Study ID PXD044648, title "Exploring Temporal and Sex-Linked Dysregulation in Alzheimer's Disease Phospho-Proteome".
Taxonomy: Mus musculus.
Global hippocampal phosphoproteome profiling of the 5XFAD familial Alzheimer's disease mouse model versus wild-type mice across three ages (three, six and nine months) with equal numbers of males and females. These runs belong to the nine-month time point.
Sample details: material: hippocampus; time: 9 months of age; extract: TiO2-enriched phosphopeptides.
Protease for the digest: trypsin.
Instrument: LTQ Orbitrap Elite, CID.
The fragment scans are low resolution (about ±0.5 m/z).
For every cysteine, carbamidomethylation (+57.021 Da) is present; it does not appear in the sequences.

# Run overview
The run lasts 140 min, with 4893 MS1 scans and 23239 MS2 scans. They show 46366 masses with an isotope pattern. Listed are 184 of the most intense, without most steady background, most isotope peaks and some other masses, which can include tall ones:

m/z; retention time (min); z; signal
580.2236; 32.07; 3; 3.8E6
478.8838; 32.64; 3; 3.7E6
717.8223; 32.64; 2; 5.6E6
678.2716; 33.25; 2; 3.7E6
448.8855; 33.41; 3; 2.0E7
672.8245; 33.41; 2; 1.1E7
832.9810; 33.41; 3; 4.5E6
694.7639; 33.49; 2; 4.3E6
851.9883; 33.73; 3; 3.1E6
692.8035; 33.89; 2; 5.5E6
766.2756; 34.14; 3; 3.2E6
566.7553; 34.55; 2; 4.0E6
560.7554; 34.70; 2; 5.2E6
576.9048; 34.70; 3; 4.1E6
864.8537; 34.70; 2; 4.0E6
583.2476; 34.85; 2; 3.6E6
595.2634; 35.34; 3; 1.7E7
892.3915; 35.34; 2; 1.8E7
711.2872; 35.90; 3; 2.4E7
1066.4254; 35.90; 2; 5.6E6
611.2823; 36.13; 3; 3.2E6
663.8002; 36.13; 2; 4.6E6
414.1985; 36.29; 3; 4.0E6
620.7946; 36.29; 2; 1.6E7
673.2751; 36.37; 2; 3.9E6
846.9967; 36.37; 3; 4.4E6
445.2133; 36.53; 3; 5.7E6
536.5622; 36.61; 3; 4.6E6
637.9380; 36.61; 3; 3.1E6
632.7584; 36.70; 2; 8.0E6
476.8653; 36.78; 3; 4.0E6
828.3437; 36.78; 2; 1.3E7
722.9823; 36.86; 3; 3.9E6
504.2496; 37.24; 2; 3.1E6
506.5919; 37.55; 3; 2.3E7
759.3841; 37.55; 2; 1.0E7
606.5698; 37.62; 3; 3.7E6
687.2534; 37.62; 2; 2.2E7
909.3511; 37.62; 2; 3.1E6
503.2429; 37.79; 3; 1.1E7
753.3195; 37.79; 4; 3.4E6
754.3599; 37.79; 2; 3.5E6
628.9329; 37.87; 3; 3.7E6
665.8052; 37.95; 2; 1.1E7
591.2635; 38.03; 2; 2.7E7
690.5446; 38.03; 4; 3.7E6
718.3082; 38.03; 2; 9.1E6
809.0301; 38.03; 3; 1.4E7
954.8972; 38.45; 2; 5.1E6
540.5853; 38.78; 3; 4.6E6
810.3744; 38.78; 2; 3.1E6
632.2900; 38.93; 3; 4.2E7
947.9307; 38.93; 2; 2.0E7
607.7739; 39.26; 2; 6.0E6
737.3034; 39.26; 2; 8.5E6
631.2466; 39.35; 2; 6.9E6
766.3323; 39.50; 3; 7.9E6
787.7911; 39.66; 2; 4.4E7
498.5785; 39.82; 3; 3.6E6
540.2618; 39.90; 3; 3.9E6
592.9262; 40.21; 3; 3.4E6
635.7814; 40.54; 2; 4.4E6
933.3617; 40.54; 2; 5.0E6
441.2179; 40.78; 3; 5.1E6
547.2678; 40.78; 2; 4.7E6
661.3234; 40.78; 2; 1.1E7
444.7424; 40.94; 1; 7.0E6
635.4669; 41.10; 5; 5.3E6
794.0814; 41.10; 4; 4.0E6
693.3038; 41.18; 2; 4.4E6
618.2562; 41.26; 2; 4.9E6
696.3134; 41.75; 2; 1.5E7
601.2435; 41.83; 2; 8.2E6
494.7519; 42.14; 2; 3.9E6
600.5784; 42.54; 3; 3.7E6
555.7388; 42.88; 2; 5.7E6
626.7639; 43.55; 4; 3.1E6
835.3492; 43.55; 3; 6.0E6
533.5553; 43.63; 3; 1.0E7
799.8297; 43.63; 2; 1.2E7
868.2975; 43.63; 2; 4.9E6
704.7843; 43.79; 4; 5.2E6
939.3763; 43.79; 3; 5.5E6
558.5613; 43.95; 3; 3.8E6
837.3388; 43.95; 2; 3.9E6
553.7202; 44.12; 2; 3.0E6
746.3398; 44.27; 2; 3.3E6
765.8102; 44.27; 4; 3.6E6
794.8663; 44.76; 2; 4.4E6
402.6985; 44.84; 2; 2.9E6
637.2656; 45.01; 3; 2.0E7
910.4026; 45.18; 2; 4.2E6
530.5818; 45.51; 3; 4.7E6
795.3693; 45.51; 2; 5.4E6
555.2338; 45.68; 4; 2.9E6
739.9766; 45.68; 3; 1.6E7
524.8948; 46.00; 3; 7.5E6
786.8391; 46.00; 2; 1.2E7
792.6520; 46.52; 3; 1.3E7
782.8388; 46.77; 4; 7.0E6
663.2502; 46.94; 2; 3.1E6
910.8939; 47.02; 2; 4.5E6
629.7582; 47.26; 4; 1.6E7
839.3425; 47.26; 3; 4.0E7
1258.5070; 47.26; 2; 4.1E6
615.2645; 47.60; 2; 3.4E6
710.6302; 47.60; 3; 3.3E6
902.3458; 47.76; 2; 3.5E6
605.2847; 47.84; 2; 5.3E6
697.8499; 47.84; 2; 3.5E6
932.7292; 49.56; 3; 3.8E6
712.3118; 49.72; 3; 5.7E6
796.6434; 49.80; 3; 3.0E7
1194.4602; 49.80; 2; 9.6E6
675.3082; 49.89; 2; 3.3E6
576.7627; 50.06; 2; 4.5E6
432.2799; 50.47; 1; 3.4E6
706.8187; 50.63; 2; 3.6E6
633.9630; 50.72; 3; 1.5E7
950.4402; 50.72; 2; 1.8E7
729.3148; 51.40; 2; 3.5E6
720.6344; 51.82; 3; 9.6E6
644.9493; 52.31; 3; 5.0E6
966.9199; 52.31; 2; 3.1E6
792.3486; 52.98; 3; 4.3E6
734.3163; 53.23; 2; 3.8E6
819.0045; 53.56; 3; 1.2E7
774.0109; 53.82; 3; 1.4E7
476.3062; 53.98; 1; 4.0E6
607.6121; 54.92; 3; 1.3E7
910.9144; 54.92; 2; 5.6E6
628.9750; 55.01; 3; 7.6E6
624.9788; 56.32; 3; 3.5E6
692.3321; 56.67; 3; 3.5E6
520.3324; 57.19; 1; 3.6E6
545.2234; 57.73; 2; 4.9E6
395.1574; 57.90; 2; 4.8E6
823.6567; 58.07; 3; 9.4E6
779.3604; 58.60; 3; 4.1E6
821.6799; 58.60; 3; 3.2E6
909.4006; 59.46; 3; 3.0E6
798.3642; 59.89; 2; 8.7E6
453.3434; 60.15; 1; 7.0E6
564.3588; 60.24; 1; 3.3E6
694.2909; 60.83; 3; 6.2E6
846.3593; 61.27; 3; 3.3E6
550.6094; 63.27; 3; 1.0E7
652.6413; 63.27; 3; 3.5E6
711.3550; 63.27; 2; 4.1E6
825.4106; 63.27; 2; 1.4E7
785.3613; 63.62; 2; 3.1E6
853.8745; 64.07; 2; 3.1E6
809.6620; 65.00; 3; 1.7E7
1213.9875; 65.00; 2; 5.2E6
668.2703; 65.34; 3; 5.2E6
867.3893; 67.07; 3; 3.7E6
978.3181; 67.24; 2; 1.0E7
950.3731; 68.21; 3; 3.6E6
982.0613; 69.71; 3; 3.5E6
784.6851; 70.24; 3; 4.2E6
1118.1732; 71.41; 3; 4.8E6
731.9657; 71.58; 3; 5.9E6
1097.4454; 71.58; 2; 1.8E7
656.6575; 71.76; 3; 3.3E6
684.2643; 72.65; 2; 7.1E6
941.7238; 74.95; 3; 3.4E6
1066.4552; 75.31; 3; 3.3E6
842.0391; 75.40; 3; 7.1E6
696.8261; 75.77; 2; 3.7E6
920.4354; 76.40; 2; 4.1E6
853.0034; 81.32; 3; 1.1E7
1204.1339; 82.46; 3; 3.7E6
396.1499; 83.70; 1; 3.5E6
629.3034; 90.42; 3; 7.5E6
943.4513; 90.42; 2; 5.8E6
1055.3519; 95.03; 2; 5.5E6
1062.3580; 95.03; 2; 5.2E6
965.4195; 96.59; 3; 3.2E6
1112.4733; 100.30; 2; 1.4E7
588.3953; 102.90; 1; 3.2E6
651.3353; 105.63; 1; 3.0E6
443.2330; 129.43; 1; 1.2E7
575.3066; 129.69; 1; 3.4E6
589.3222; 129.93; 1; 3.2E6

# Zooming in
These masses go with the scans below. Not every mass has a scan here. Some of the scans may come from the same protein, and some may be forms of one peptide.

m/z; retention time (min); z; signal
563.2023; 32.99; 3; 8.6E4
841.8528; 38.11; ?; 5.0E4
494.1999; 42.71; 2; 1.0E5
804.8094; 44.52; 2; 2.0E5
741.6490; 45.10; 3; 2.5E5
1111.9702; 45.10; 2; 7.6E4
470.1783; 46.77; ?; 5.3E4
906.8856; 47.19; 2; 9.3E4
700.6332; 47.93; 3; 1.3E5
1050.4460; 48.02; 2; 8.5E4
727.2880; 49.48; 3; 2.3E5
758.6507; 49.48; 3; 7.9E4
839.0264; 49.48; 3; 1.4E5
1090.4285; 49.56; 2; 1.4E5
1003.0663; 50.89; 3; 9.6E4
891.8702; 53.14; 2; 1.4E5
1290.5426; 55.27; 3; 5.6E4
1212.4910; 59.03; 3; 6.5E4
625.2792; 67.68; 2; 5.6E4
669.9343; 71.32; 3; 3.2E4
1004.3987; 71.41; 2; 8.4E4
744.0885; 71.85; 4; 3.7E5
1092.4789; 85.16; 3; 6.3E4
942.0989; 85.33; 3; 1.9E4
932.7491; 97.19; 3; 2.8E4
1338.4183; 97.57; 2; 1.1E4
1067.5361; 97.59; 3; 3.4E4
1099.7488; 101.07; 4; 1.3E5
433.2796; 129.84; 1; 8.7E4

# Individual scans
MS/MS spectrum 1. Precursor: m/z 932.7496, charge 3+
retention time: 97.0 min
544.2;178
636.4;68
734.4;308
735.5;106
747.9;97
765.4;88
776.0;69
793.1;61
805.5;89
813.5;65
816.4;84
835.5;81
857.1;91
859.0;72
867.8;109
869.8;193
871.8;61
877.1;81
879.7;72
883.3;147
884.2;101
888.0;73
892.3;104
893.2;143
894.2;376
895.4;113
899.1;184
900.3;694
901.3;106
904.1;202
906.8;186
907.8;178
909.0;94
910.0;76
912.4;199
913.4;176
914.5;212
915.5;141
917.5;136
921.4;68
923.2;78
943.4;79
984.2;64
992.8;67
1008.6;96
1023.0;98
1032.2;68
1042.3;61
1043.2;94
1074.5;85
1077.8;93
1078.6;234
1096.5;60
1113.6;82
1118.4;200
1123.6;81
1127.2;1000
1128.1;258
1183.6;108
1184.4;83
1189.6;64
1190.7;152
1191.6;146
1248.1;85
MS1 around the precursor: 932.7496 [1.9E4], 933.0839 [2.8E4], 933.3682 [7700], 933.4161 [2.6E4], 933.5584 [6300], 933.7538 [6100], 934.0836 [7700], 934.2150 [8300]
Matched peaks: y6 (734.4), y7 +A (805.5), y14^2+ (857.1), y18^2+ (1043.2), y19^2+ +A (1078.6), y20^2+ +P (1127.2), y21^2+ +I (1183.6), y22^2+ +E (1248.1), b5 (544.2), b8 +PAT (813.5), b9 +V (912.4), y6-H3PO4 (636.4), b17-H3PO4^2+ (904.1), y8 or y15^2+ (892.3), y16-H3PO4^2+ or b9-H2O (894.2), precursor-H3PO4^3+ (900.3), y6 isotope (735.5)
Proposed sequence: SDVEIPATVTAFS[+79.9663]FEDDSAPLS[+79.9663]PLK
Conf.: toss-up
Competing matches: SDVEIPATVT[+79.9663]AFSFEDDSAPLS[+79.9663]PLK - long shot; SDVEIPATVTAFSFEDDS[+79.9663]APLS[+79.9663]PLK - long shot
From: Gamma-adducin (Add3, Q9QYB5)

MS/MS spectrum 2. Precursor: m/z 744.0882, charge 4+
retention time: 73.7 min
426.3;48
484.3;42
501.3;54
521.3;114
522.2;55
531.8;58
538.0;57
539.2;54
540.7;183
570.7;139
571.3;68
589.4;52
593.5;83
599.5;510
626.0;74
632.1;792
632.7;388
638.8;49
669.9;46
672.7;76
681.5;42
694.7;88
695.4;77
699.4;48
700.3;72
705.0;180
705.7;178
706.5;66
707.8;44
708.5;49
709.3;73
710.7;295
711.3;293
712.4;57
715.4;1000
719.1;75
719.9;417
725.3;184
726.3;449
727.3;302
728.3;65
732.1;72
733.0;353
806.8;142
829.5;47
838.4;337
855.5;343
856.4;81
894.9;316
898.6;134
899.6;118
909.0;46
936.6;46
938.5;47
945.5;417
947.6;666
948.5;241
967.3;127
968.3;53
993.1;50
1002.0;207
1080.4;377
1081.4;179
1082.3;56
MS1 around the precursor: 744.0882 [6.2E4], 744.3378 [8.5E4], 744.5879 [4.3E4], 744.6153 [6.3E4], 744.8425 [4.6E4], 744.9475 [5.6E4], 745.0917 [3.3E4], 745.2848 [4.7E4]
Matched peaks: y9^2+ (521.3), y15^2+ (855.5), y15^3+ (570.7), y17^2+ +PS (947.6), y17^3+ (632.1), b9 (1080.4), b9^2+ (540.7), b11^2+ +PS (632.7), y13-H3PO4^2+ (709.3), y14^2+ or y15-H3PO4^2+ (806.8), y17-H3PO4^2+ or y16^2+ (898.6), b8 or b17^2+ (967.3), precursor-H3PO4^4+ (719.9), b9 isotope (1081.4)
Proposed sequence: EVHDELEDLPSPPPPLS[+79.9663]PPPTTS[+79.9663]PHK
Conf.: likely
Competing matches: EVHDELEDLPSPPPPLS[+79.9663]PPPTT[+79.9663]SPHK - long shot; EVHDELEDLPSPPPPLS[+79.9663]PPPT[+79.9663]TSPHK - long shot
From: Gephyrin (Gphn, Q8BUV3), if the peptide is right

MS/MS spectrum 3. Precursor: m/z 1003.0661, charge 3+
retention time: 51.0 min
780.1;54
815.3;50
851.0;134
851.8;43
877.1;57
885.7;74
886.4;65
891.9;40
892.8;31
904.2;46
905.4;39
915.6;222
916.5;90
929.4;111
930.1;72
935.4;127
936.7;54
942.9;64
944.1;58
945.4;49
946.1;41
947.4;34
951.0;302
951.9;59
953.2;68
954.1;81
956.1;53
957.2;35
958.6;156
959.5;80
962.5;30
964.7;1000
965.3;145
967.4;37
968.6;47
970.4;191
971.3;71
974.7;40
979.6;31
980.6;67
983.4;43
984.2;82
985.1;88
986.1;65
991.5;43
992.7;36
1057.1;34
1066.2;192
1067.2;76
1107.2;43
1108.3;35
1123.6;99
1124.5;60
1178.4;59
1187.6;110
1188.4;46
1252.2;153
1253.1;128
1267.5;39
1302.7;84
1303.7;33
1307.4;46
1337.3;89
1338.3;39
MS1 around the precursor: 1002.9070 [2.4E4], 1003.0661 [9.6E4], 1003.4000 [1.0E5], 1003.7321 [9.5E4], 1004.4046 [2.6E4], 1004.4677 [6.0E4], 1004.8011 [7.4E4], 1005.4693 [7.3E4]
Matched peaks: y10 (1178.4), y11 +E (1307.4), b15^2+ (851.0), b16^2+ +E (915.6), b17^2+ +A (951.0), b19^2+ +TE (1066.2), b20^2+ +D (1123.6), b21^2+ +Q (1187.6), b22^2+ +E (1252.2), b23^2+ +T (1302.7), b24-H2O^2+ (1337.3)
Proposed sequence: SEEKPETVEEEDRAAEATEDQETSMS[+79.9663]
Conf.: toss-up
Competing matches: SEEKPETVEEEDRAAEATEDQETS[+79.9663]MS - long shot; SEEKPETVEEEDRAAEATEDQET[+79.9663]SMS - long shot
From: Caytaxin (Atcay, Q8BHE3)

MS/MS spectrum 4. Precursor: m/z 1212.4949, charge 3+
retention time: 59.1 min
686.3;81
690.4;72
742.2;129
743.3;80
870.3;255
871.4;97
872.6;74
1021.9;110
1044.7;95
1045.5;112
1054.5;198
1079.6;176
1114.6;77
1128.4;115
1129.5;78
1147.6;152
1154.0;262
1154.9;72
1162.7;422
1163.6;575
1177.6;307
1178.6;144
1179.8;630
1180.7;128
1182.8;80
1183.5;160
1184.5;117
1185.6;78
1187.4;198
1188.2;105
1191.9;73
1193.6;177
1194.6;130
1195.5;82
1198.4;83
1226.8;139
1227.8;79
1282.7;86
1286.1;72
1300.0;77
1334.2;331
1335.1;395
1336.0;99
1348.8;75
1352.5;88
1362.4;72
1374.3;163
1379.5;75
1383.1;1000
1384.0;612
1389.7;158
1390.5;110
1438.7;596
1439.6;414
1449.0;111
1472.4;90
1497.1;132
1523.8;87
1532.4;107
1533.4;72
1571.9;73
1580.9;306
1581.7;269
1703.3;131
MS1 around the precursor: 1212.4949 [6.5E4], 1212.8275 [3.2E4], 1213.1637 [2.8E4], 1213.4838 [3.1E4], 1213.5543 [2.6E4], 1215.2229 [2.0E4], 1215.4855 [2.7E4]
Matched peaks: y19^2+ (1128.4), y21^2+ +PV (1226.8), y24^2+ +PSE (1383.1), y27^2+ +AVQ (1532.4), y28^2+ +P (1580.9), b7 (742.2), b8 +Q (870.3), b10 +PS (1054.5), b11 +E (1183.5), b13 +PV (1379.5), b13^2+ (690.4), y19-H3PO4^2+ (1079.6), y24-H2O^2+ (1374.3), y28-H2O^2+ (1571.9), y21-H3PO4^2+ or y20^2+ (1177.6), y24-H3PO4^2+ or y23^2+ (1334.2), precursor-H3PO4^3+ (1179.8), b7 isotope (743.3), b8 isotope (871.4), b11 isotope (1184.5)
Proposed sequence: VMDEPAVQPSEPVS[+79.9663]PSCDYDTETDEAKEDDAK selected as M+1
Conf.: very likely
From: Diacylglycerol kinase eta (Dgkh, D3YXJ0)

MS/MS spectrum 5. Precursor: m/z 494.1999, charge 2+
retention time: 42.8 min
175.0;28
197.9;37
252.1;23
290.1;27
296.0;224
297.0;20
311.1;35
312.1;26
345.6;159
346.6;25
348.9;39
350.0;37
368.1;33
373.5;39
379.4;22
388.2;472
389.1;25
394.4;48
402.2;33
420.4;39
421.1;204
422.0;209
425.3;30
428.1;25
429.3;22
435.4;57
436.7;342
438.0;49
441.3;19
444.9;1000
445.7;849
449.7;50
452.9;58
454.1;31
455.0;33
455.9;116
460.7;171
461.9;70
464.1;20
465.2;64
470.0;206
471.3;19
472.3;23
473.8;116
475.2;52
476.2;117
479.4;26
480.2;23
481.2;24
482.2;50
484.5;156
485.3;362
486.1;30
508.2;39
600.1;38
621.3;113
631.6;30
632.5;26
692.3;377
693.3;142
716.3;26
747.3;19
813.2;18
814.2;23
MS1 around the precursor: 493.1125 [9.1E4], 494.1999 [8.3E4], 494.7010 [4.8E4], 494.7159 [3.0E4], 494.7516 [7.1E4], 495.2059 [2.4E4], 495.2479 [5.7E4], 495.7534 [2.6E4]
Matched peaks: y1 +R (175.0), y2 +D (290.1), y4 +AF (508.2), y6 +PS (692.3), b3 +GGT[+79.9663] (296.0), b8 (813.2), y7-H3PO4^2+ (388.2), b3-H3PO4 (197.9), b7-H3PO4 (600.1), precursor-H3PO4^2+ (444.9), precursor-H2O^2+ (485.3), y6 isotope (693.3)
Proposed sequence: GGT[+79.9663]PSAFDR
Conf.: likely
From: ATP-dependent 6-phosphofructokinase, liver type (Pfkl, P12382) (or a close relative), if the peptide is right

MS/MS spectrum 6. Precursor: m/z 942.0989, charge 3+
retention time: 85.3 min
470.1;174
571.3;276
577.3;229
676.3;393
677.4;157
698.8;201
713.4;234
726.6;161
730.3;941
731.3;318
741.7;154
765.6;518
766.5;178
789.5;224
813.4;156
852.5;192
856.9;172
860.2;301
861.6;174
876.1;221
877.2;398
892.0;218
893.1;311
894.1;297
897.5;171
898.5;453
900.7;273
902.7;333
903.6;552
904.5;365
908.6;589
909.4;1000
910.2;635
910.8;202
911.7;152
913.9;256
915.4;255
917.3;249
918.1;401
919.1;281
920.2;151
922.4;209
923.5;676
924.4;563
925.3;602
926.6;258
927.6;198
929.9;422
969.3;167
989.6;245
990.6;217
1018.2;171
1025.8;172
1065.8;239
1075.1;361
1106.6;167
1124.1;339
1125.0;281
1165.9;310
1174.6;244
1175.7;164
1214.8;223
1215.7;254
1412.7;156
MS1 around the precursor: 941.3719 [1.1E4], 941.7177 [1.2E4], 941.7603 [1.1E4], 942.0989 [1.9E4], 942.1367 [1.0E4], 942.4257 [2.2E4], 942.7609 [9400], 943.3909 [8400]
Matched peaks: y5 (577.3), y6 +V (676.3), y7 +I (789.5), y9 +EA (989.6), y15^2+ (765.6), y27^3+ (903.6), b10 (969.3), b18^2+ (861.6), b19^2+ +L (918.1), b21^2+ +EA (1018.2), b23^2+ +IV (1124.1), b24^2+ +T (1174.6), b16-H3PO4^2+ (726.6), b18-H2O^2+ (852.5), b22-H3PO4^2+ (1025.8), precursor-H3PO4^3+ (909.4), y6 isotope (677.4)
Proposed sequence: DSAHPSASSEASS[+79.9663]PASDGLEAIVTVTEK selected as M+1
Conf.: long shot
Competing matches: DS[+79.9663]AHPSASSEASSPASDGLEAIVTVTEK selected as M+1 - long shot; DSAHPSAS[+79.9663]SEASSPASDGLEAIVTVTEK selected as M+1 - long shot; DSAHPSASS[+79.9663]EASSPASDGLEAIVTVTEK selected as M+1 - long shot
From: Brevican core protein (Bcan, Q61361), if the peptide is right

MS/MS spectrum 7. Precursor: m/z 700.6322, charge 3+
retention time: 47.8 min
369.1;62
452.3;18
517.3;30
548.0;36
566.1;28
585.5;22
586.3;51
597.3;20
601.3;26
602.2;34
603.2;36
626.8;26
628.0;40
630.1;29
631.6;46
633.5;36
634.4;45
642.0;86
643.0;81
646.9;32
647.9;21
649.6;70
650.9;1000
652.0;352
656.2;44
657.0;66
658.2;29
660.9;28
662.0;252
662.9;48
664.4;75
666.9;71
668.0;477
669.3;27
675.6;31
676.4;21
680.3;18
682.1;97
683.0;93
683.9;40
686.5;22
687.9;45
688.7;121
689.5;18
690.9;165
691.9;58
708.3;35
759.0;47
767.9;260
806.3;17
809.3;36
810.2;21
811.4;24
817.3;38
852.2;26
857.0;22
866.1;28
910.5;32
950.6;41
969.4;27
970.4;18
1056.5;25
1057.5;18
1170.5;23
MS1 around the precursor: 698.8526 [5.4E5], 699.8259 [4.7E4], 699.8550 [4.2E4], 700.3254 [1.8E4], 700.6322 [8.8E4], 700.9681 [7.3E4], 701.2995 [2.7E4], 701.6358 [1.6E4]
Matched peaks: y3 +PPR (369.1), y6 +PQN (708.3), y8 +CT (969.4), y12^2+ (642.0), y13^2+ +P (690.9), y15^2+ +PG (767.9), y16^2+ +S (811.4), y18^2+ +PT (910.5), y13-H2O^2+ (682.1), b12-H3PO4^2+ (517.3), precursor-H3PO4^3+ (668.0), y8 isotope (970.4)
Proposed sequence: [+42.0106]-AS[+79.9663]PTSPGPEGGACTPQNPPR
Conf.: likely
Competing matches: [+42.0106]-ASPTS[+79.9663]PGPEGGACTPQNPPR - long shot; [+42.0106]-ASPT[+79.9663]SPGPEGGACTPQNPPR - long shot
From: Isoform 2 of Ankyrin-2 (Ank2, Q8C8R3-2)

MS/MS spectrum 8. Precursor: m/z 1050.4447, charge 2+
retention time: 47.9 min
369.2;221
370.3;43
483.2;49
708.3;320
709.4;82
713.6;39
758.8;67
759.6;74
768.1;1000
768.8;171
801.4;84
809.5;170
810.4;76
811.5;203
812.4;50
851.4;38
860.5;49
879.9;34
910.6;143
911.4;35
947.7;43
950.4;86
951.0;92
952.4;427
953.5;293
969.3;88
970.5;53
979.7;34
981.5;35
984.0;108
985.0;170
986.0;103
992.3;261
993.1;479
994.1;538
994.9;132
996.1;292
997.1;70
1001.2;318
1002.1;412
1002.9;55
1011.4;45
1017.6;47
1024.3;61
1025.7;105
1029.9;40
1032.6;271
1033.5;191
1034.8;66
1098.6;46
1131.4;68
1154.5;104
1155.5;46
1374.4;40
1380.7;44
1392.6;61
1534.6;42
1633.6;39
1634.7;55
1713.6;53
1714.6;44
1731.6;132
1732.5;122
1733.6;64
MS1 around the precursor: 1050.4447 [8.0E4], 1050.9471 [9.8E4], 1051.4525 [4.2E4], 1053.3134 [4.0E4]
Matched peaks: y3 +PPR (369.2), y4 +N (483.2), y6 +PQ (708.3), y7 +T (809.5), y8 +C (969.3), y11 +GGA (1154.5), y13 +PE (1380.7), y15 +PG (1534.6), y15^2+ (768.1), y16^2+ +S (811.5), y18^2+ +PT (910.6), y19^2+ +S[+79.9663] (994.1), b12 (1131.4), b14 +CT (1392.6), b17 +PQN (1731.6), y8-NH3 (952.4), y15-H2O^2+ (758.8), y19-H2O^2+ (985.0), b14-H2O (1374.4), b17-H3PO4 (1633.6), b17-H2O (1713.6), precursor-H3PO4^2+ (1001.2), y3 isotope (370.3), y6 isotope (709.4), y7 isotope (810.4), y8-NH3 isotope (953.5), y8 isotope (970.5), y11 isotope (1155.5), b17 isotope (1732.5)
Proposed sequence: [+42.0106]-AS[+79.9663]PTSPGPEGGACTPQNPPR
Conf.: likely
Competing matches: [+42.0106]-ASPTS[+79.9663]PGPEGGACTPQNPPR - long shot; [+42.0106]-ASPT[+79.9663]SPGPEGGACTPQNPPR - long shot
From: Isoform 2 of Ankyrin-2 (Ank2, Q8C8R3-2)

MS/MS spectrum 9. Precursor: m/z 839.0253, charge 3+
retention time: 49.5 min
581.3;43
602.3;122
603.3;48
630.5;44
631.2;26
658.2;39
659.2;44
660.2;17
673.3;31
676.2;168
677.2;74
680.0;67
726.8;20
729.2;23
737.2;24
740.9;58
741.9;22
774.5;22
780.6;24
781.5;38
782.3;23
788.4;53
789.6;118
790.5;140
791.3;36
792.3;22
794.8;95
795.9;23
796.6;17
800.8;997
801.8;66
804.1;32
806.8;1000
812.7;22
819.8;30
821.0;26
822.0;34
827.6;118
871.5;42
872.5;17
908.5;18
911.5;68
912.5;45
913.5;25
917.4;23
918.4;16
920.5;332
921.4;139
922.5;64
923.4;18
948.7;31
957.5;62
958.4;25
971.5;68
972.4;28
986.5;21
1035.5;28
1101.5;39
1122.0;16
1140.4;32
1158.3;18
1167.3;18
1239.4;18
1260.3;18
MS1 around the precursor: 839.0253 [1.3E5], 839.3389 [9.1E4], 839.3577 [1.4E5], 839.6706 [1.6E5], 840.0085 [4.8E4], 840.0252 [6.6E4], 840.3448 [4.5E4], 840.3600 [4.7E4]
Matched peaks: y6 (602.3), y8 +DA (788.4), y9 +E (917.4), y17^2+ (920.5), y21^2+ (1101.5), b7 (676.2), b7-NH3 (659.2), precursor-H3PO4^3+ (806.8), y6 isotope (603.3), b7-NH3 isotope (660.2), b7 isotope (677.2), y9 isotope (918.4)
Proposed sequence: QQGPPPAPANDS[+79.9663]DNEEDAPASSLK
Conf.: very likely
From: Protein TANC1 (Tanc1, Q0VGY8)

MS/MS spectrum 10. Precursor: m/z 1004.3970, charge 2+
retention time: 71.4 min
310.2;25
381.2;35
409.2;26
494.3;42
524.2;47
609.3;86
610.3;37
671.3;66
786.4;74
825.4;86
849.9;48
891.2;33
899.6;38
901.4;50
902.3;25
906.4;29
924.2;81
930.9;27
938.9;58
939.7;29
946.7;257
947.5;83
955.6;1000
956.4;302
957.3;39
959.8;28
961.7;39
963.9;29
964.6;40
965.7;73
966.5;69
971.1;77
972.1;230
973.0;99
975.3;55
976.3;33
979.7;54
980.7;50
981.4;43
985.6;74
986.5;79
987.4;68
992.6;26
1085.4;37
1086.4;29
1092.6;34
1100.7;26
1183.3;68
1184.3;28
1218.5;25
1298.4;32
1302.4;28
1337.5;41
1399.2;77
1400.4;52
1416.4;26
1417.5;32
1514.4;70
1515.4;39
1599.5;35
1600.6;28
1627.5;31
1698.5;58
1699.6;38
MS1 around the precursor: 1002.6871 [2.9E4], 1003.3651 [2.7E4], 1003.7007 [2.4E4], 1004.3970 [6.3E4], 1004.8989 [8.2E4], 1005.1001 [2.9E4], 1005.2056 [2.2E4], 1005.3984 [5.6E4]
Matched peaks: y3 +M[+15.9949]SR (409.2), y4 +D (524.2), y5 +F (671.3), y6 +D (786.4), y7 +D (901.4), y9 +S[+79.9663]D (1183.3), y10 +D (1298.4), y12 +DT (1514.4), y13 +L (1627.5), y14 +A (1698.5), y14^2+ (849.9), b3 +PLV (310.2), b4 +A (381.2), b5 +L (494.3), b6 +D (609.3), b8 +TD (825.4), b12 (1337.5), b14 +FD (1599.5), y9-H3PO4 (1085.4), y12-H3PO4 (1416.4), y16-H2O^2+ (946.7), precursor-H3PO4^2+ (955.6), b6 isotope (610.3), y7 isotope (902.3), y9-H3PO4 isotope (1086.4), y9 isotope (1184.3), y12 isotope (1515.4)
Proposed sequence: PLVALDTDS[+79.9663]DDDFDM[+15.9949]SR
Conf.: near certain
From: Protein FAM219A (Fam219a, Q9D772)

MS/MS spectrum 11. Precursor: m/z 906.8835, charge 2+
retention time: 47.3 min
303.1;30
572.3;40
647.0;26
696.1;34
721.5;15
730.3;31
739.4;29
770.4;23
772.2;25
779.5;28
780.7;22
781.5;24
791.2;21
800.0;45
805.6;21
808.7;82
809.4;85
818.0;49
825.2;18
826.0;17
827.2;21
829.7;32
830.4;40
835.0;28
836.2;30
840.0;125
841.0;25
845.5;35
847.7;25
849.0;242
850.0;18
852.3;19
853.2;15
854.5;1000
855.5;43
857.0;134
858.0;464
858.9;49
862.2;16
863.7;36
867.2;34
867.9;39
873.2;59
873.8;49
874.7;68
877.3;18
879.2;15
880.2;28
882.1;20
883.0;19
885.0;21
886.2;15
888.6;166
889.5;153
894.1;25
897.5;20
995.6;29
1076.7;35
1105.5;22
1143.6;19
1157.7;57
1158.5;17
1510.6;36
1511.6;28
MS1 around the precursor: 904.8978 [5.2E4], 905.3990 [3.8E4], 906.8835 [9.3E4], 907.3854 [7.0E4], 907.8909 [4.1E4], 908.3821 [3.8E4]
Matched peaks: y2 +QR (303.1), y5 +PGD (572.3), y6 +S[+79.9663] (739.4), y7 +I (852.3), y9 +PR (1105.5), y12^2+ +PST (696.1), y13^2+ +S[+79.9663] (779.5), b14 (1510.6), y13-H3PO4^2+ (730.3), b11-H3PO4 (1143.6), precursor-H3PO4^2+ (858.0), b14 isotope (1511.6)
Proposed sequence: GPTS[+79.9663]PSTPRIS[+79.9663]PGDQR
Conf.: very likely
From: Neural proliferation differentiation and control protein 1 (Npdc1, Q64322)

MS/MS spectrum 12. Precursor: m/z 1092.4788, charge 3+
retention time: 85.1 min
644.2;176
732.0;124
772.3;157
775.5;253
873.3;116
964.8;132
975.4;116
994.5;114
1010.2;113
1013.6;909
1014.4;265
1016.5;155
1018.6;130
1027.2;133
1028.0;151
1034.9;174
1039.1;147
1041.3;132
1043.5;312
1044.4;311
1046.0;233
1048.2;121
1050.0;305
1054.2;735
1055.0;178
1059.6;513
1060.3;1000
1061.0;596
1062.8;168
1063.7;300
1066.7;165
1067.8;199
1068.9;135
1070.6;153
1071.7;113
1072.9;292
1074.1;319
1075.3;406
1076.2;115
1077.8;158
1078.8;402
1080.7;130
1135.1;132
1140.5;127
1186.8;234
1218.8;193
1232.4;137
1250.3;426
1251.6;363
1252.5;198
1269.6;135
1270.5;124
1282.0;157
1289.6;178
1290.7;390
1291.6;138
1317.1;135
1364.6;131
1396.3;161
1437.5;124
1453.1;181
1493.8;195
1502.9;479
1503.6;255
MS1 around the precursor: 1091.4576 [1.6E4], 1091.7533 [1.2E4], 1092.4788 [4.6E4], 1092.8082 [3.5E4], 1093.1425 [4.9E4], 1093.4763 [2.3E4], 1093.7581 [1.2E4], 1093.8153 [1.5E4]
Matched peaks: y6 (644.2), y8 +GA (772.3), y9 +T (873.3), y20^2+ (1013.6), y21^2+ +Q (1077.8), y24^2+ +GPQ (1218.8), y26^2+ +GS (1290.7), y27^2+ +F (1364.6), y28^2+ +F (1437.5), b10 (994.5), b12 +QQ (1250.3), b20^2+ (1018.6), b29^2+ (1453.1), b30^2+ +V (1502.9), b30-H2O^2+ (1493.8), y19^2+ or y20-H3PO4^2+ (964.8), b25-H3PO4^2+ or b12-H2O (1232.4), precursor-H3PO4^3+ (1060.3)
Proposed sequence: SGAWFFGSGPQQPSQDGTLSDT[+79.9663]ATGAGSEVPR
Conf.: long shot
Competing matches: SGAWFFGSGPQQPSQDGTLS[+79.9663]DTATGAGSEVPR - long shot; SGAWFFGSGPQQPS[+79.9663]QDGTLSDTATGAGSEVPR - long shot; SGAWFFGSGPQQPSQDGT[+79.9663]LSDTATGAGSEVPR - long shot
From: Regulating synaptic membrane exocytosis protein 1 (Rims1, Q99NE5)

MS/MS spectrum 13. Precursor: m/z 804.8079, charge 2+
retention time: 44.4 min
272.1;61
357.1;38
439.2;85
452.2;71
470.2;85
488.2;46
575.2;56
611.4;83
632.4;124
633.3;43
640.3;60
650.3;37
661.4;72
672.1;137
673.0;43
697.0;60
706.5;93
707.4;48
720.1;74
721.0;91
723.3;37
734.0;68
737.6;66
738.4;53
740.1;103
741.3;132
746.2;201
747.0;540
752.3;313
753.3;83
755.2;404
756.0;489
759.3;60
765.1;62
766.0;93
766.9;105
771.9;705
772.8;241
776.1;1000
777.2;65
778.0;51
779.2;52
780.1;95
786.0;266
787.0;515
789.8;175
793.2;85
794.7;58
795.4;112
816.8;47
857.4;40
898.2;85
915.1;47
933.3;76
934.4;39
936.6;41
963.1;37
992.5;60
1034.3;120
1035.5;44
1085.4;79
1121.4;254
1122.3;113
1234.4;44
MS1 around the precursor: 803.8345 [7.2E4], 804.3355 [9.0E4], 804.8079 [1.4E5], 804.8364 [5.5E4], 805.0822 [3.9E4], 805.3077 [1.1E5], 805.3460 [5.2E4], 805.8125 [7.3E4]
Matched peaks: y2 +PR (272.1), y3 +S[+79.9663] (439.2), y6 +PSE (752.3), y7 +T[+79.9663] (933.3), y8 +T (1034.3), y9 +S (1121.4), y10 +L (1234.4), y11^2+ +S (661.4), y13^2+ +TA (747.0), b5 (488.2), b6 +S (575.2), b8 +TT[+79.9663] (857.4), b4-H2O (357.1), b8-H3PO4 (759.3), y4-H3PO4 or b5-H2O (470.2), precursor-H3PO4^2+ (756.0), y6 isotope (753.3), y7 isotope (934.4), y8 isotope (1035.5), y9 isotope (1122.3)
Proposed sequence: DTASLSTT[+79.9663]PSES[+79.9663]PR
Conf.: toss-up
Competing matches: DTASLST[+79.9663]TPSES[+79.9663]PR - long shot
From: Gephyrin (Gphn, Q8BUV3), if the peptide is right

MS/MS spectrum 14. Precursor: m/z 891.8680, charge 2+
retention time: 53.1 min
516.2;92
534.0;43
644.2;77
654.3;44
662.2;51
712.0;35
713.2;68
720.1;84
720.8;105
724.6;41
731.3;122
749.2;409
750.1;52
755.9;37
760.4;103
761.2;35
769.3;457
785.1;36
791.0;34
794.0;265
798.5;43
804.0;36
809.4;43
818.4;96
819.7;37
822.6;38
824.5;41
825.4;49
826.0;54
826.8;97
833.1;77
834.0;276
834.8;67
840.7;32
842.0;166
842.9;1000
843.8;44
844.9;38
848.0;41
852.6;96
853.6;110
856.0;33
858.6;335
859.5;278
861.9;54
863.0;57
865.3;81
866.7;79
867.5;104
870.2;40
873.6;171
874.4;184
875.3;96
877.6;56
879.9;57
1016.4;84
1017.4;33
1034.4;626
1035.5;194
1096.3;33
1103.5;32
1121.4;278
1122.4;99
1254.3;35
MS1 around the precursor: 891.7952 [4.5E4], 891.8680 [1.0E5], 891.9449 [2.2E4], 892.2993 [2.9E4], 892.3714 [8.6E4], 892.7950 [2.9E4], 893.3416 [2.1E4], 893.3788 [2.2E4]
Matched peaks: y6 (654.3), y7 +D (769.3), y10 +PPA (1034.4), y11 +S (1121.4), b5 (534.0), b6 +Q (662.2), b7 +S (749.2), y10-H2O (1016.4), y11-H2O (1103.5), b5-H2O (516.2), b6-H2O (644.2), b7-H2O (731.3), precursor-H3PO4^2+ (842.9), b7 isotope (750.1), y10 isotope (1035.5), y11 isotope (1122.4)
Proposed sequence: [-17.0265]-QGS[+79.9663]PTQSPPADTSFGSR
Conf.: very likely
From: Regulating synaptic membrane exocytosis protein 1 (Rims1, Q99NE5)

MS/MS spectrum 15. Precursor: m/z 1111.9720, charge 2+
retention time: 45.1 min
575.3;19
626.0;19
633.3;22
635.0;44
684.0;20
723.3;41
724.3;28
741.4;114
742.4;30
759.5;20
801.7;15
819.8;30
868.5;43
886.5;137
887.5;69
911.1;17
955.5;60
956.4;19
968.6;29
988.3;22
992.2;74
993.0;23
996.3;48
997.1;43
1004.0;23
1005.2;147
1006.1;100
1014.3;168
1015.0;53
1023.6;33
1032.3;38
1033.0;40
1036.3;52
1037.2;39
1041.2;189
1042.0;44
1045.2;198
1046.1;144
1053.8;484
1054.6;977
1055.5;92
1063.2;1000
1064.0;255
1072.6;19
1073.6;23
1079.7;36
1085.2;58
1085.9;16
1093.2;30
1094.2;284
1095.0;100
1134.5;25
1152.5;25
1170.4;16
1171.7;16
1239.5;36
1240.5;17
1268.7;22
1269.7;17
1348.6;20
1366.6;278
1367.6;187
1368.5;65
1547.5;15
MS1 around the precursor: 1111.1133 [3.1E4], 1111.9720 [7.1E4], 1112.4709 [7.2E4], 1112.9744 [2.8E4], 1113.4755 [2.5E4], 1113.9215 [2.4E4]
Matched peaks: y6 (633.3), y8 +PR (886.5), y9 +S[+79.9663] (1053.8), y12 +PSE (1366.6), y17^2+ (968.6), y18^2+ +A (1004.0), y19^2+ +T (1054.6), b6 (575.3), b10 (1041.2), b11 +E (1170.4), y9-H3PO4 (955.5), y11-H3PO4 (1171.7), y12-H3PO4 (1268.7), y12-H2O (1348.6), b8-H3PO4 (759.5), b11-H3PO4 (1072.6), b11-H2O (1152.5), b12-H3PO4 (1239.5), precursor-H3PO4^2+ (1063.2), y8 isotope (887.5), y9-H3PO4 isotope (956.4), b12-H3PO4 isotope (1240.5), y12-H3PO4 isotope (1269.7), y12 isotope (1367.6)
Proposed sequence: DTASLSTT[+79.9663]PSES[+79.9663]PRAQATSR
Conf.: likely
Competing matches: DTASLS[+79.9663]TTPSES[+79.9663]PRAQATSR - long shot; DTASLST[+79.9663]TPSES[+79.9663]PRAQATSR - long shot
From: Gephyrin (Gphn, Q8BUV3)

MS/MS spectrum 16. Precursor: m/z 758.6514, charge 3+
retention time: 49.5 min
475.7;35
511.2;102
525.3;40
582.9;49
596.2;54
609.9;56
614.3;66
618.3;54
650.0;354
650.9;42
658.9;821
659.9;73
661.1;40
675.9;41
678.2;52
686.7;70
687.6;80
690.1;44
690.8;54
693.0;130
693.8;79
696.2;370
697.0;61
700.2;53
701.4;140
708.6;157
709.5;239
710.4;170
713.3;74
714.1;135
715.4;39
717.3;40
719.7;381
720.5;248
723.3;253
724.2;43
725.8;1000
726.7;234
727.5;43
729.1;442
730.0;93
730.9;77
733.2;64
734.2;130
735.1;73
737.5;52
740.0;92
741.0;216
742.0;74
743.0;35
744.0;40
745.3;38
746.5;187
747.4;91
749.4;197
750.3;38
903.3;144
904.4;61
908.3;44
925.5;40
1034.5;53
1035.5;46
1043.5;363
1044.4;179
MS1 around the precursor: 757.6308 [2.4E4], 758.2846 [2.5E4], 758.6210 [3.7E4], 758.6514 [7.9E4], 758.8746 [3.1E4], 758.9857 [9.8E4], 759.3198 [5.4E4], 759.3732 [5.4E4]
Matched peaks: b11^2+ (618.3), b12^2+ +D (675.9), b19^2+ (1043.5), b20^3+ +V (729.1), b14-H3PO4^2+ (741.0), y7 or b19^3+ (696.2), precursor-H3PO4^3+ (725.8)
Proposed sequence: DHRTS[+79.9663]ASDVDADNNHLGAEVA
Conf.: toss-up
Competing matches: DHRTSAS[+79.9663]DVDADNNHLGAEVA - long shot; DHRT[+79.9663]SASDVDADNNHLGAEVA - long shot
From: Semaphorin-4A (Sema4a, Q62178)

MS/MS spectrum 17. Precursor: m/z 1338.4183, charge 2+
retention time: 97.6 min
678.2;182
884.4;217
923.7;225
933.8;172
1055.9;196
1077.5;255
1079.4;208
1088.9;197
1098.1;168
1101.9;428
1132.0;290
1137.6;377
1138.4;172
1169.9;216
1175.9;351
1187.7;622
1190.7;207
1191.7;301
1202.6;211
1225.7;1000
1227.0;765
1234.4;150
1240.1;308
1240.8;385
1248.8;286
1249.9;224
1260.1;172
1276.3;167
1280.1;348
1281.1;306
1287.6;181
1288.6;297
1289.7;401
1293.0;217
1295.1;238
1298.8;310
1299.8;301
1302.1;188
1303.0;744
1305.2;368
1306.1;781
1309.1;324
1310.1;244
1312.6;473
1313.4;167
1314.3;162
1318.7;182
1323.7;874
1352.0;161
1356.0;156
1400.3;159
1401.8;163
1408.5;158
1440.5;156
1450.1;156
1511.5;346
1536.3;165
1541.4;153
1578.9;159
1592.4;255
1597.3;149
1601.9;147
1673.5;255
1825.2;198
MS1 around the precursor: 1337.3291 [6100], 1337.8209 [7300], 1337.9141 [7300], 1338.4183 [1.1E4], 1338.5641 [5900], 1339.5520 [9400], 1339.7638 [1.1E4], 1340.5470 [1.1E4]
Matched peaks: nothing assigned
Proposed sequence: no peptide assigned

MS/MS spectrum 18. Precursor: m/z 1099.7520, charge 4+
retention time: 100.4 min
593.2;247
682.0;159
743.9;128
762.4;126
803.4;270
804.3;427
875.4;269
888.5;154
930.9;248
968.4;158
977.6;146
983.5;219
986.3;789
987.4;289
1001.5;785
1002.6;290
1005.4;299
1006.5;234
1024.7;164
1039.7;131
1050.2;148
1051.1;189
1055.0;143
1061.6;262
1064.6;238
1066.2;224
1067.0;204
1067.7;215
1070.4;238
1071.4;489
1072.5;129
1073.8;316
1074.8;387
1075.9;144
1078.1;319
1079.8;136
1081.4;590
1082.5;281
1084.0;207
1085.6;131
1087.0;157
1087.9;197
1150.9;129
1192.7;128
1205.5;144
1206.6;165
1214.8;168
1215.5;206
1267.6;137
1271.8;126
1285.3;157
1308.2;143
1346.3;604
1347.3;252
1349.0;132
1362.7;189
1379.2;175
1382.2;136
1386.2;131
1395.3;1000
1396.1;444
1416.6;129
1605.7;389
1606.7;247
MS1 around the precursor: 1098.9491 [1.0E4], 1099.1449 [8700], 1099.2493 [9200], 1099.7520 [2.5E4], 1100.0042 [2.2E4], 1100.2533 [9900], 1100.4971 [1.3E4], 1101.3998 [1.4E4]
Matched peaks: nothing assigned
Proposed sequence: unassigned

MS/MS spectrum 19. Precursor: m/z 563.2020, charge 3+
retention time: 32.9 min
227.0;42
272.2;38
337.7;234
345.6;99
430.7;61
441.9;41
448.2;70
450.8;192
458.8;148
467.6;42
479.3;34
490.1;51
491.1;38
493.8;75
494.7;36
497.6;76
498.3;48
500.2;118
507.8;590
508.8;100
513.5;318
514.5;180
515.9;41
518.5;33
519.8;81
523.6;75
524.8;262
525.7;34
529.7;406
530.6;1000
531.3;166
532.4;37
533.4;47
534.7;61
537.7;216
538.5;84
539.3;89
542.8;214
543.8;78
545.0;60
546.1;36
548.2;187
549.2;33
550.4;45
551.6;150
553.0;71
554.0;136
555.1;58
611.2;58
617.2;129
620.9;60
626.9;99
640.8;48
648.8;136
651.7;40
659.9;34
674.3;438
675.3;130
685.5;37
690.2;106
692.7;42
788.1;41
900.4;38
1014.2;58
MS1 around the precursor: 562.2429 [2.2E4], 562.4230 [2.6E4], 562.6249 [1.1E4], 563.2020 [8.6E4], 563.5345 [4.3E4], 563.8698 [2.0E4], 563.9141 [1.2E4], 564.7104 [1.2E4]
Matched peaks: y4 (448.2), y6 +PE (674.3), y6^2+ (337.7), y8 +PE (900.4), y8^2+ (450.8), b5 (788.1), b7 +PE (1014.2), b7^2+ (507.8), b9^2+ +PE (620.9), y11-H3PO4^2+ (648.8), b5-H3PO4 (690.2), b5-H3PO4^2+ (345.6), b7-H3PO4^2+ (458.8), precursor-H3PO4^3+ (530.6), y6 isotope (675.3)
Proposed sequence: RHS[+79.9663]CS[+79.9663]PEPEEGSR
Conf.: near certain
From: Cullin-9 (Cul9, Q80TT8)

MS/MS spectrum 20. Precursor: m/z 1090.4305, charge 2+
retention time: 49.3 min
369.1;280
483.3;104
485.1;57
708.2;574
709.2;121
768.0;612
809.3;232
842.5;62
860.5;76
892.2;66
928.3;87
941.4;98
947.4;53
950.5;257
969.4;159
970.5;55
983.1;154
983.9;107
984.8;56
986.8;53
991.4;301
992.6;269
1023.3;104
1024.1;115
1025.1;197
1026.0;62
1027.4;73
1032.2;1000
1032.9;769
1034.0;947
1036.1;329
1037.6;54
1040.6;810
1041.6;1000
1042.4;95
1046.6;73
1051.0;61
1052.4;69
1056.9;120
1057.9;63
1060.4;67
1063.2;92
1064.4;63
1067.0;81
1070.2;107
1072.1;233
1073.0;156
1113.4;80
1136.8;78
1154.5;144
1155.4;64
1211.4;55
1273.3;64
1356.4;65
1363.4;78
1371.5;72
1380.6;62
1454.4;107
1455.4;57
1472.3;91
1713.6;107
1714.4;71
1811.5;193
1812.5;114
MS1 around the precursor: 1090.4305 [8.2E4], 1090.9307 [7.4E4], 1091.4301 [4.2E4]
Matched peaks: y3 +PPR (369.1), y4 +N (483.3), y6 +PQ (708.2), y7 +T (809.3), y8 +C (969.4), y9 +A (1040.6), y11 +GG (1154.5), y13 +PE (1380.6), y15^2+ +PG (768.0), y18^2+ +PTS[+79.9663] (950.5), y19^2+ +S[+79.9663] (1034.0), b12 (1211.4), b13 +C (1371.5), b14 +T (1472.3), b17 +PQN (1811.5), y9-NH3 (1023.3), y13-NH3 (1363.4), y18-H2O^2+ (941.4), y19-H2O^2+ (1025.1), b9-H3PO4 (928.3), b12-H3PO4 (1113.4), b13-H3PO4 (1273.3), b14-H2O (1454.4), b17-H3PO4 (1713.6), precursor-H3PO4^2+ (1041.6), y6 isotope (709.2), y8 isotope (970.5), y11 isotope (1155.4), b14-H2O isotope (1455.4), b17-H3PO4 isotope (1714.4), b17 isotope (1812.5)
Proposed sequence: [+42.0106]-AS[+79.9663]PTS[+79.9663]PGPEGGACTPQNPPR
Conf.: very likely
Competing matches: [+42.0106]-AS[+79.9663]PT[+79.9663]SPGPEGGACTPQNPPR - long shot
From: Isoform 2 of Ankyrin-2 (Ank2, Q8C8R3-2)

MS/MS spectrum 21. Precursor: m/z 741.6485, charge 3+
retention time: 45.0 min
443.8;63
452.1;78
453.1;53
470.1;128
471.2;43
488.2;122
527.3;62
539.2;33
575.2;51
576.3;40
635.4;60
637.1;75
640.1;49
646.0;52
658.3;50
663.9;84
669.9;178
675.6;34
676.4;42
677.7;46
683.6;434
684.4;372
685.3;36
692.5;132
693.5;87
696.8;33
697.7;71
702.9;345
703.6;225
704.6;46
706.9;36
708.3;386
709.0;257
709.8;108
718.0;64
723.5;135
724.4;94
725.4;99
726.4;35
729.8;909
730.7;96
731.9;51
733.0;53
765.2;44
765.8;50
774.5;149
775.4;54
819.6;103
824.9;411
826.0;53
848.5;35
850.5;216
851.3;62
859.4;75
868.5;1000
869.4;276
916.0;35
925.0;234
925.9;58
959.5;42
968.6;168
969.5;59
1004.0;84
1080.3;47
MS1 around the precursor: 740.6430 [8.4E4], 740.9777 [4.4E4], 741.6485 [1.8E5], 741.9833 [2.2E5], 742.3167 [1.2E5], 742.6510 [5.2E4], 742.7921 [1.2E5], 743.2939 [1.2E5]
Matched peaks: y12^2+ (683.6), y13^2+ +T[+79.9663] (774.5), y14^2+ +T (824.9), y15^2+ +S (868.5), y16^2+ +L (925.0), y17^2+ +S (968.6), y18^2+ +A (1004.0), y19^3+ +T (703.6), b5 (488.2), b6 +S (575.2), b7 +T (676.4), y13-H3PO4^2+ (725.4), y15-H3PO4^2+ (819.6), b5-H2O (470.1), b7-H2O (658.3), b5-H2O isotope (471.2)
Proposed sequence: DTASLSTT[+79.9663]PSES[+79.9663]PRAQATSR
Conf.: toss-up
Competing matches: DTASLSTT[+79.9663]PSESPRAQATS[+79.9663]R - long shot; DTASLSTT[+79.9663]PSESPRAQAT[+79.9663]SR - long shot; DTASLSTT[+79.9663]PS[+79.9663]ESPRAQATSR - long shot
From: Gephyrin (Gphn, Q8BUV3)

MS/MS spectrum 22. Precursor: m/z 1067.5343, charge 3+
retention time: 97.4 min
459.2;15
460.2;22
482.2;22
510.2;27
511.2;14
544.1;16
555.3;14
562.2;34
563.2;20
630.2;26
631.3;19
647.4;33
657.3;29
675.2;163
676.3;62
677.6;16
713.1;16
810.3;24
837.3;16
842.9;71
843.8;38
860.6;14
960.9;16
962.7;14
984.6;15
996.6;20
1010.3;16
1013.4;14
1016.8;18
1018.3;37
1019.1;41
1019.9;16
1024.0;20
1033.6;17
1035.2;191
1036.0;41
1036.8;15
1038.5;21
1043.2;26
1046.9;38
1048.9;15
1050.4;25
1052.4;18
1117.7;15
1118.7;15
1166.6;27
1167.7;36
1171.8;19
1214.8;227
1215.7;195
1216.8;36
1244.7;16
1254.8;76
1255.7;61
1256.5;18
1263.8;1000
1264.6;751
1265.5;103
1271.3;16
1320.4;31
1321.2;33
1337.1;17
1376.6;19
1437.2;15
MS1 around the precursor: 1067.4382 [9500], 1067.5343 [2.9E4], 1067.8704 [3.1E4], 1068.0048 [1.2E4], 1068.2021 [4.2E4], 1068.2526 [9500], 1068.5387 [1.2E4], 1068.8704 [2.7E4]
Matched peaks: y24^2+ (1263.8), y24^3+ (842.9), y25^2+ +I (1320.4), b5 (562.2), b6 +I (675.2), b18^2+ (1024.0), b6-H2O (657.3), b19-H3PO4^2+ (1018.3), b20-H3PO4^2+ (1046.9), y24-H3PO4^2+ or y23^2+ (1214.8), b6 isotope (676.3)
Proposed sequence: GLDFEIPPPS[+79.9663]PPLNLHELSGPAEGTPLTPK
Conf.: likely
Competing matches: GLDFEIPPPSPPLNLHELS[+79.9663]GPAEGTPLTPK - long shot
From: SRC kinase signaling inhibitor 1 (Srcin1, Q9QWI6)

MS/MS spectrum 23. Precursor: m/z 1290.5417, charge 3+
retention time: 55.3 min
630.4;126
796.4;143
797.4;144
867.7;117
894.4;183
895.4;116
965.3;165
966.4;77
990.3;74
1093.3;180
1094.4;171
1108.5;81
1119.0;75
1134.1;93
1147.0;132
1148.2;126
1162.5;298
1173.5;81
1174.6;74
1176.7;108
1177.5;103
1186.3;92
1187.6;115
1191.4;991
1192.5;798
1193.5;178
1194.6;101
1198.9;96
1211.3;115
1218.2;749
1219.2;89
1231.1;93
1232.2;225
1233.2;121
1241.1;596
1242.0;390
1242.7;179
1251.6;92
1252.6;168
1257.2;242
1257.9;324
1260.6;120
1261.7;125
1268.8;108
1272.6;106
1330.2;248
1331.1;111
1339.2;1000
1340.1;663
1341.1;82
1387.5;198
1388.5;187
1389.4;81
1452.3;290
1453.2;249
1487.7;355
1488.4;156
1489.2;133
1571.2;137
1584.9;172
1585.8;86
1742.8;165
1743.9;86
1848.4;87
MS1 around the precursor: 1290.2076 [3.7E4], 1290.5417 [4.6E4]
Matched peaks: y5 (630.4), y8 +APS[+79.9663] (965.3), y9 +E (1094.4), y10 +P (1191.4), y27^2+ (1584.9), y32^3+ (1218.2), b18^2+ (990.3), b20^2+ +EE (1119.0), b21^2+ +D (1176.7), b22^2+ +E (1241.1), b24^2+ +PV (1339.2), b26^2+ +PE (1452.3), y10-H2O (1173.5), y11-H2O (1272.6), b22-H2O^2+ (1232.2), b24-H2O^2+ (1330.2), y7-H3PO4 or b15^2+ (796.4), b8 or y6 (797.4), y7 or b9 (894.4), y12 or b25^2+ (1387.5), y25^2+ or b27^2+ (1487.7), precursor-H3PO4^3+ (1257.2), y8 isotope (966.4), y10-H2O isotope (1174.6), y10 isotope (1192.5)
Proposed sequence: TDPAPM[+15.9949]APPPRGEEEEEEEEDEPVPEAPS[+79.9663]PTQER selected as M+2
Conf.: very likely
From: CAP-Gly domain-containing linker protein 3 (Clip3, B9EHT4)

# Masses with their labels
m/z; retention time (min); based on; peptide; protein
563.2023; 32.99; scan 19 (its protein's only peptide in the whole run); RHS[+79.9663]CS[+79.9663]PEPEEGSR; Cul9 (rests on one peptide)
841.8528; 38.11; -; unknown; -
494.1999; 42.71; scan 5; GGT[+79.9663]PSAFDR (uncertain); Pfkl (or a close relative), if the peptide is right
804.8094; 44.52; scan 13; DTASLSTT[+79.9663]PSES[+79.9663]PR (uncertain); Gphn, if the peptide is right
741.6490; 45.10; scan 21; DTASLSTT[+79.9663]PSES[+79.9663]PRAQATSR (site uncertain); Gphn
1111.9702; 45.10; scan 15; DTASLSTT[+79.9663]PSES[+79.9663]PRAQATSR (site uncertain); Gphn
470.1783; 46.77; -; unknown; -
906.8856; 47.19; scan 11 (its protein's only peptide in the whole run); GPTS[+79.9663]PSTPRIS[+79.9663]PGDQR; Npdc1 (rests on one peptide)
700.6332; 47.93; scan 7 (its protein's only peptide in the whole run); [+42.0106]-AS[+79.9663]PTSPGPEGGACTPQNPPR (site uncertain); Ank2 (rests on one peptide)
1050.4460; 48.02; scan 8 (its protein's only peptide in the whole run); [+42.0106]-AS[+79.9663]PTSPGPEGGACTPQNPPR (site uncertain); Ank2 (rests on one peptide)
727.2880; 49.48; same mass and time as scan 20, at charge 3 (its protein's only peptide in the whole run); [+42.0106]-AS[+79.9663]PTS[+79.9663]PGPEGGACTPQNPPR (site uncertain); Ank2 (rests on one peptide)
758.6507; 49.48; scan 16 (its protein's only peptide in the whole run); DHRTS[+79.9663]ASDVDADNNHLGAEVA (site uncertain); Sema4a (rests on one peptide)
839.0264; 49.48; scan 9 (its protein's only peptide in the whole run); QQGPPPAPANDS[+79.9663]DNEEDAPASSLK; Tanc1 (rests on one peptide)
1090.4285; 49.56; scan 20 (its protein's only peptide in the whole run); [+42.0106]-AS[+79.9663]PTS[+79.9663]PGPEGGACTPQNPPR (site uncertain); Ank2 (rests on one peptide)
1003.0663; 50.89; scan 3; SEEKPETVEEEDRAAEATEDQETSMS[+79.9663] (site uncertain); Atcay
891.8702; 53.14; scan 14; [-17.0265]-QGS[+79.9663]PTQSPPADTSFGSR; Rims1
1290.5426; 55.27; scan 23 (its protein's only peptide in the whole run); TDPAPM[+15.9949]APPPRGEEEEEEEEDEPVPEAPS[+79.9663]PTQER selected as M+2; Clip3 (rests on one peptide)
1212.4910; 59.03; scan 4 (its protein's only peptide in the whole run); VMDEPAVQPSEPVS[+79.9663]PSCDYDTETDEAKEDDAK selected as M+1; Dgkh (rests on one peptide)
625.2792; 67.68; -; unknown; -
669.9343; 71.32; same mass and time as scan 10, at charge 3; PLVALDTDS[+79.9663]DDDFDM[+15.9949]SR; Fam219a
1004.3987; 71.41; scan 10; PLVALDTDS[+79.9663]DDDFDM[+15.9949]SR; Fam219a
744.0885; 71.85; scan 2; EVHDELEDLPSPPPPLS[+79.9663]PPPTTS[+79.9663]PHK (uncertain); Gphn, if the peptide is right
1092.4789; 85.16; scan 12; SGAWFFGSGPQQPSQDGTLSDT[+79.9663]ATGAGSEVPR (site uncertain); Rims1
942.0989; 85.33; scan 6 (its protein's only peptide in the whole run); DSAHPSASSEASS[+79.9663]PASDGLEAIVTVTEK selected as M+1 (only a guess); Bcan, if the peptide is right (rests on one peptide)
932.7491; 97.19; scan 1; SDVEIPATVTAFS[+79.9663]FEDDSAPLS[+79.9663]PLK (site uncertain); Add3
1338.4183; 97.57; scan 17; unknown; -
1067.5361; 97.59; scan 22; GLDFEIPPPS[+79.9663]PPLNLHELSGPAEGTPLTPK (site uncertain); Srcin1
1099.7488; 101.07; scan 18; unknown; -
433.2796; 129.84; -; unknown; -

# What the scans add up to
- Scans 12 and 14: 2 peptides of Regulating synaptic membrane exocytosis protein 1 (Rims1, Q99NE5). These scans cover residues 198-229 and 1021-1037 of its 1463 residues.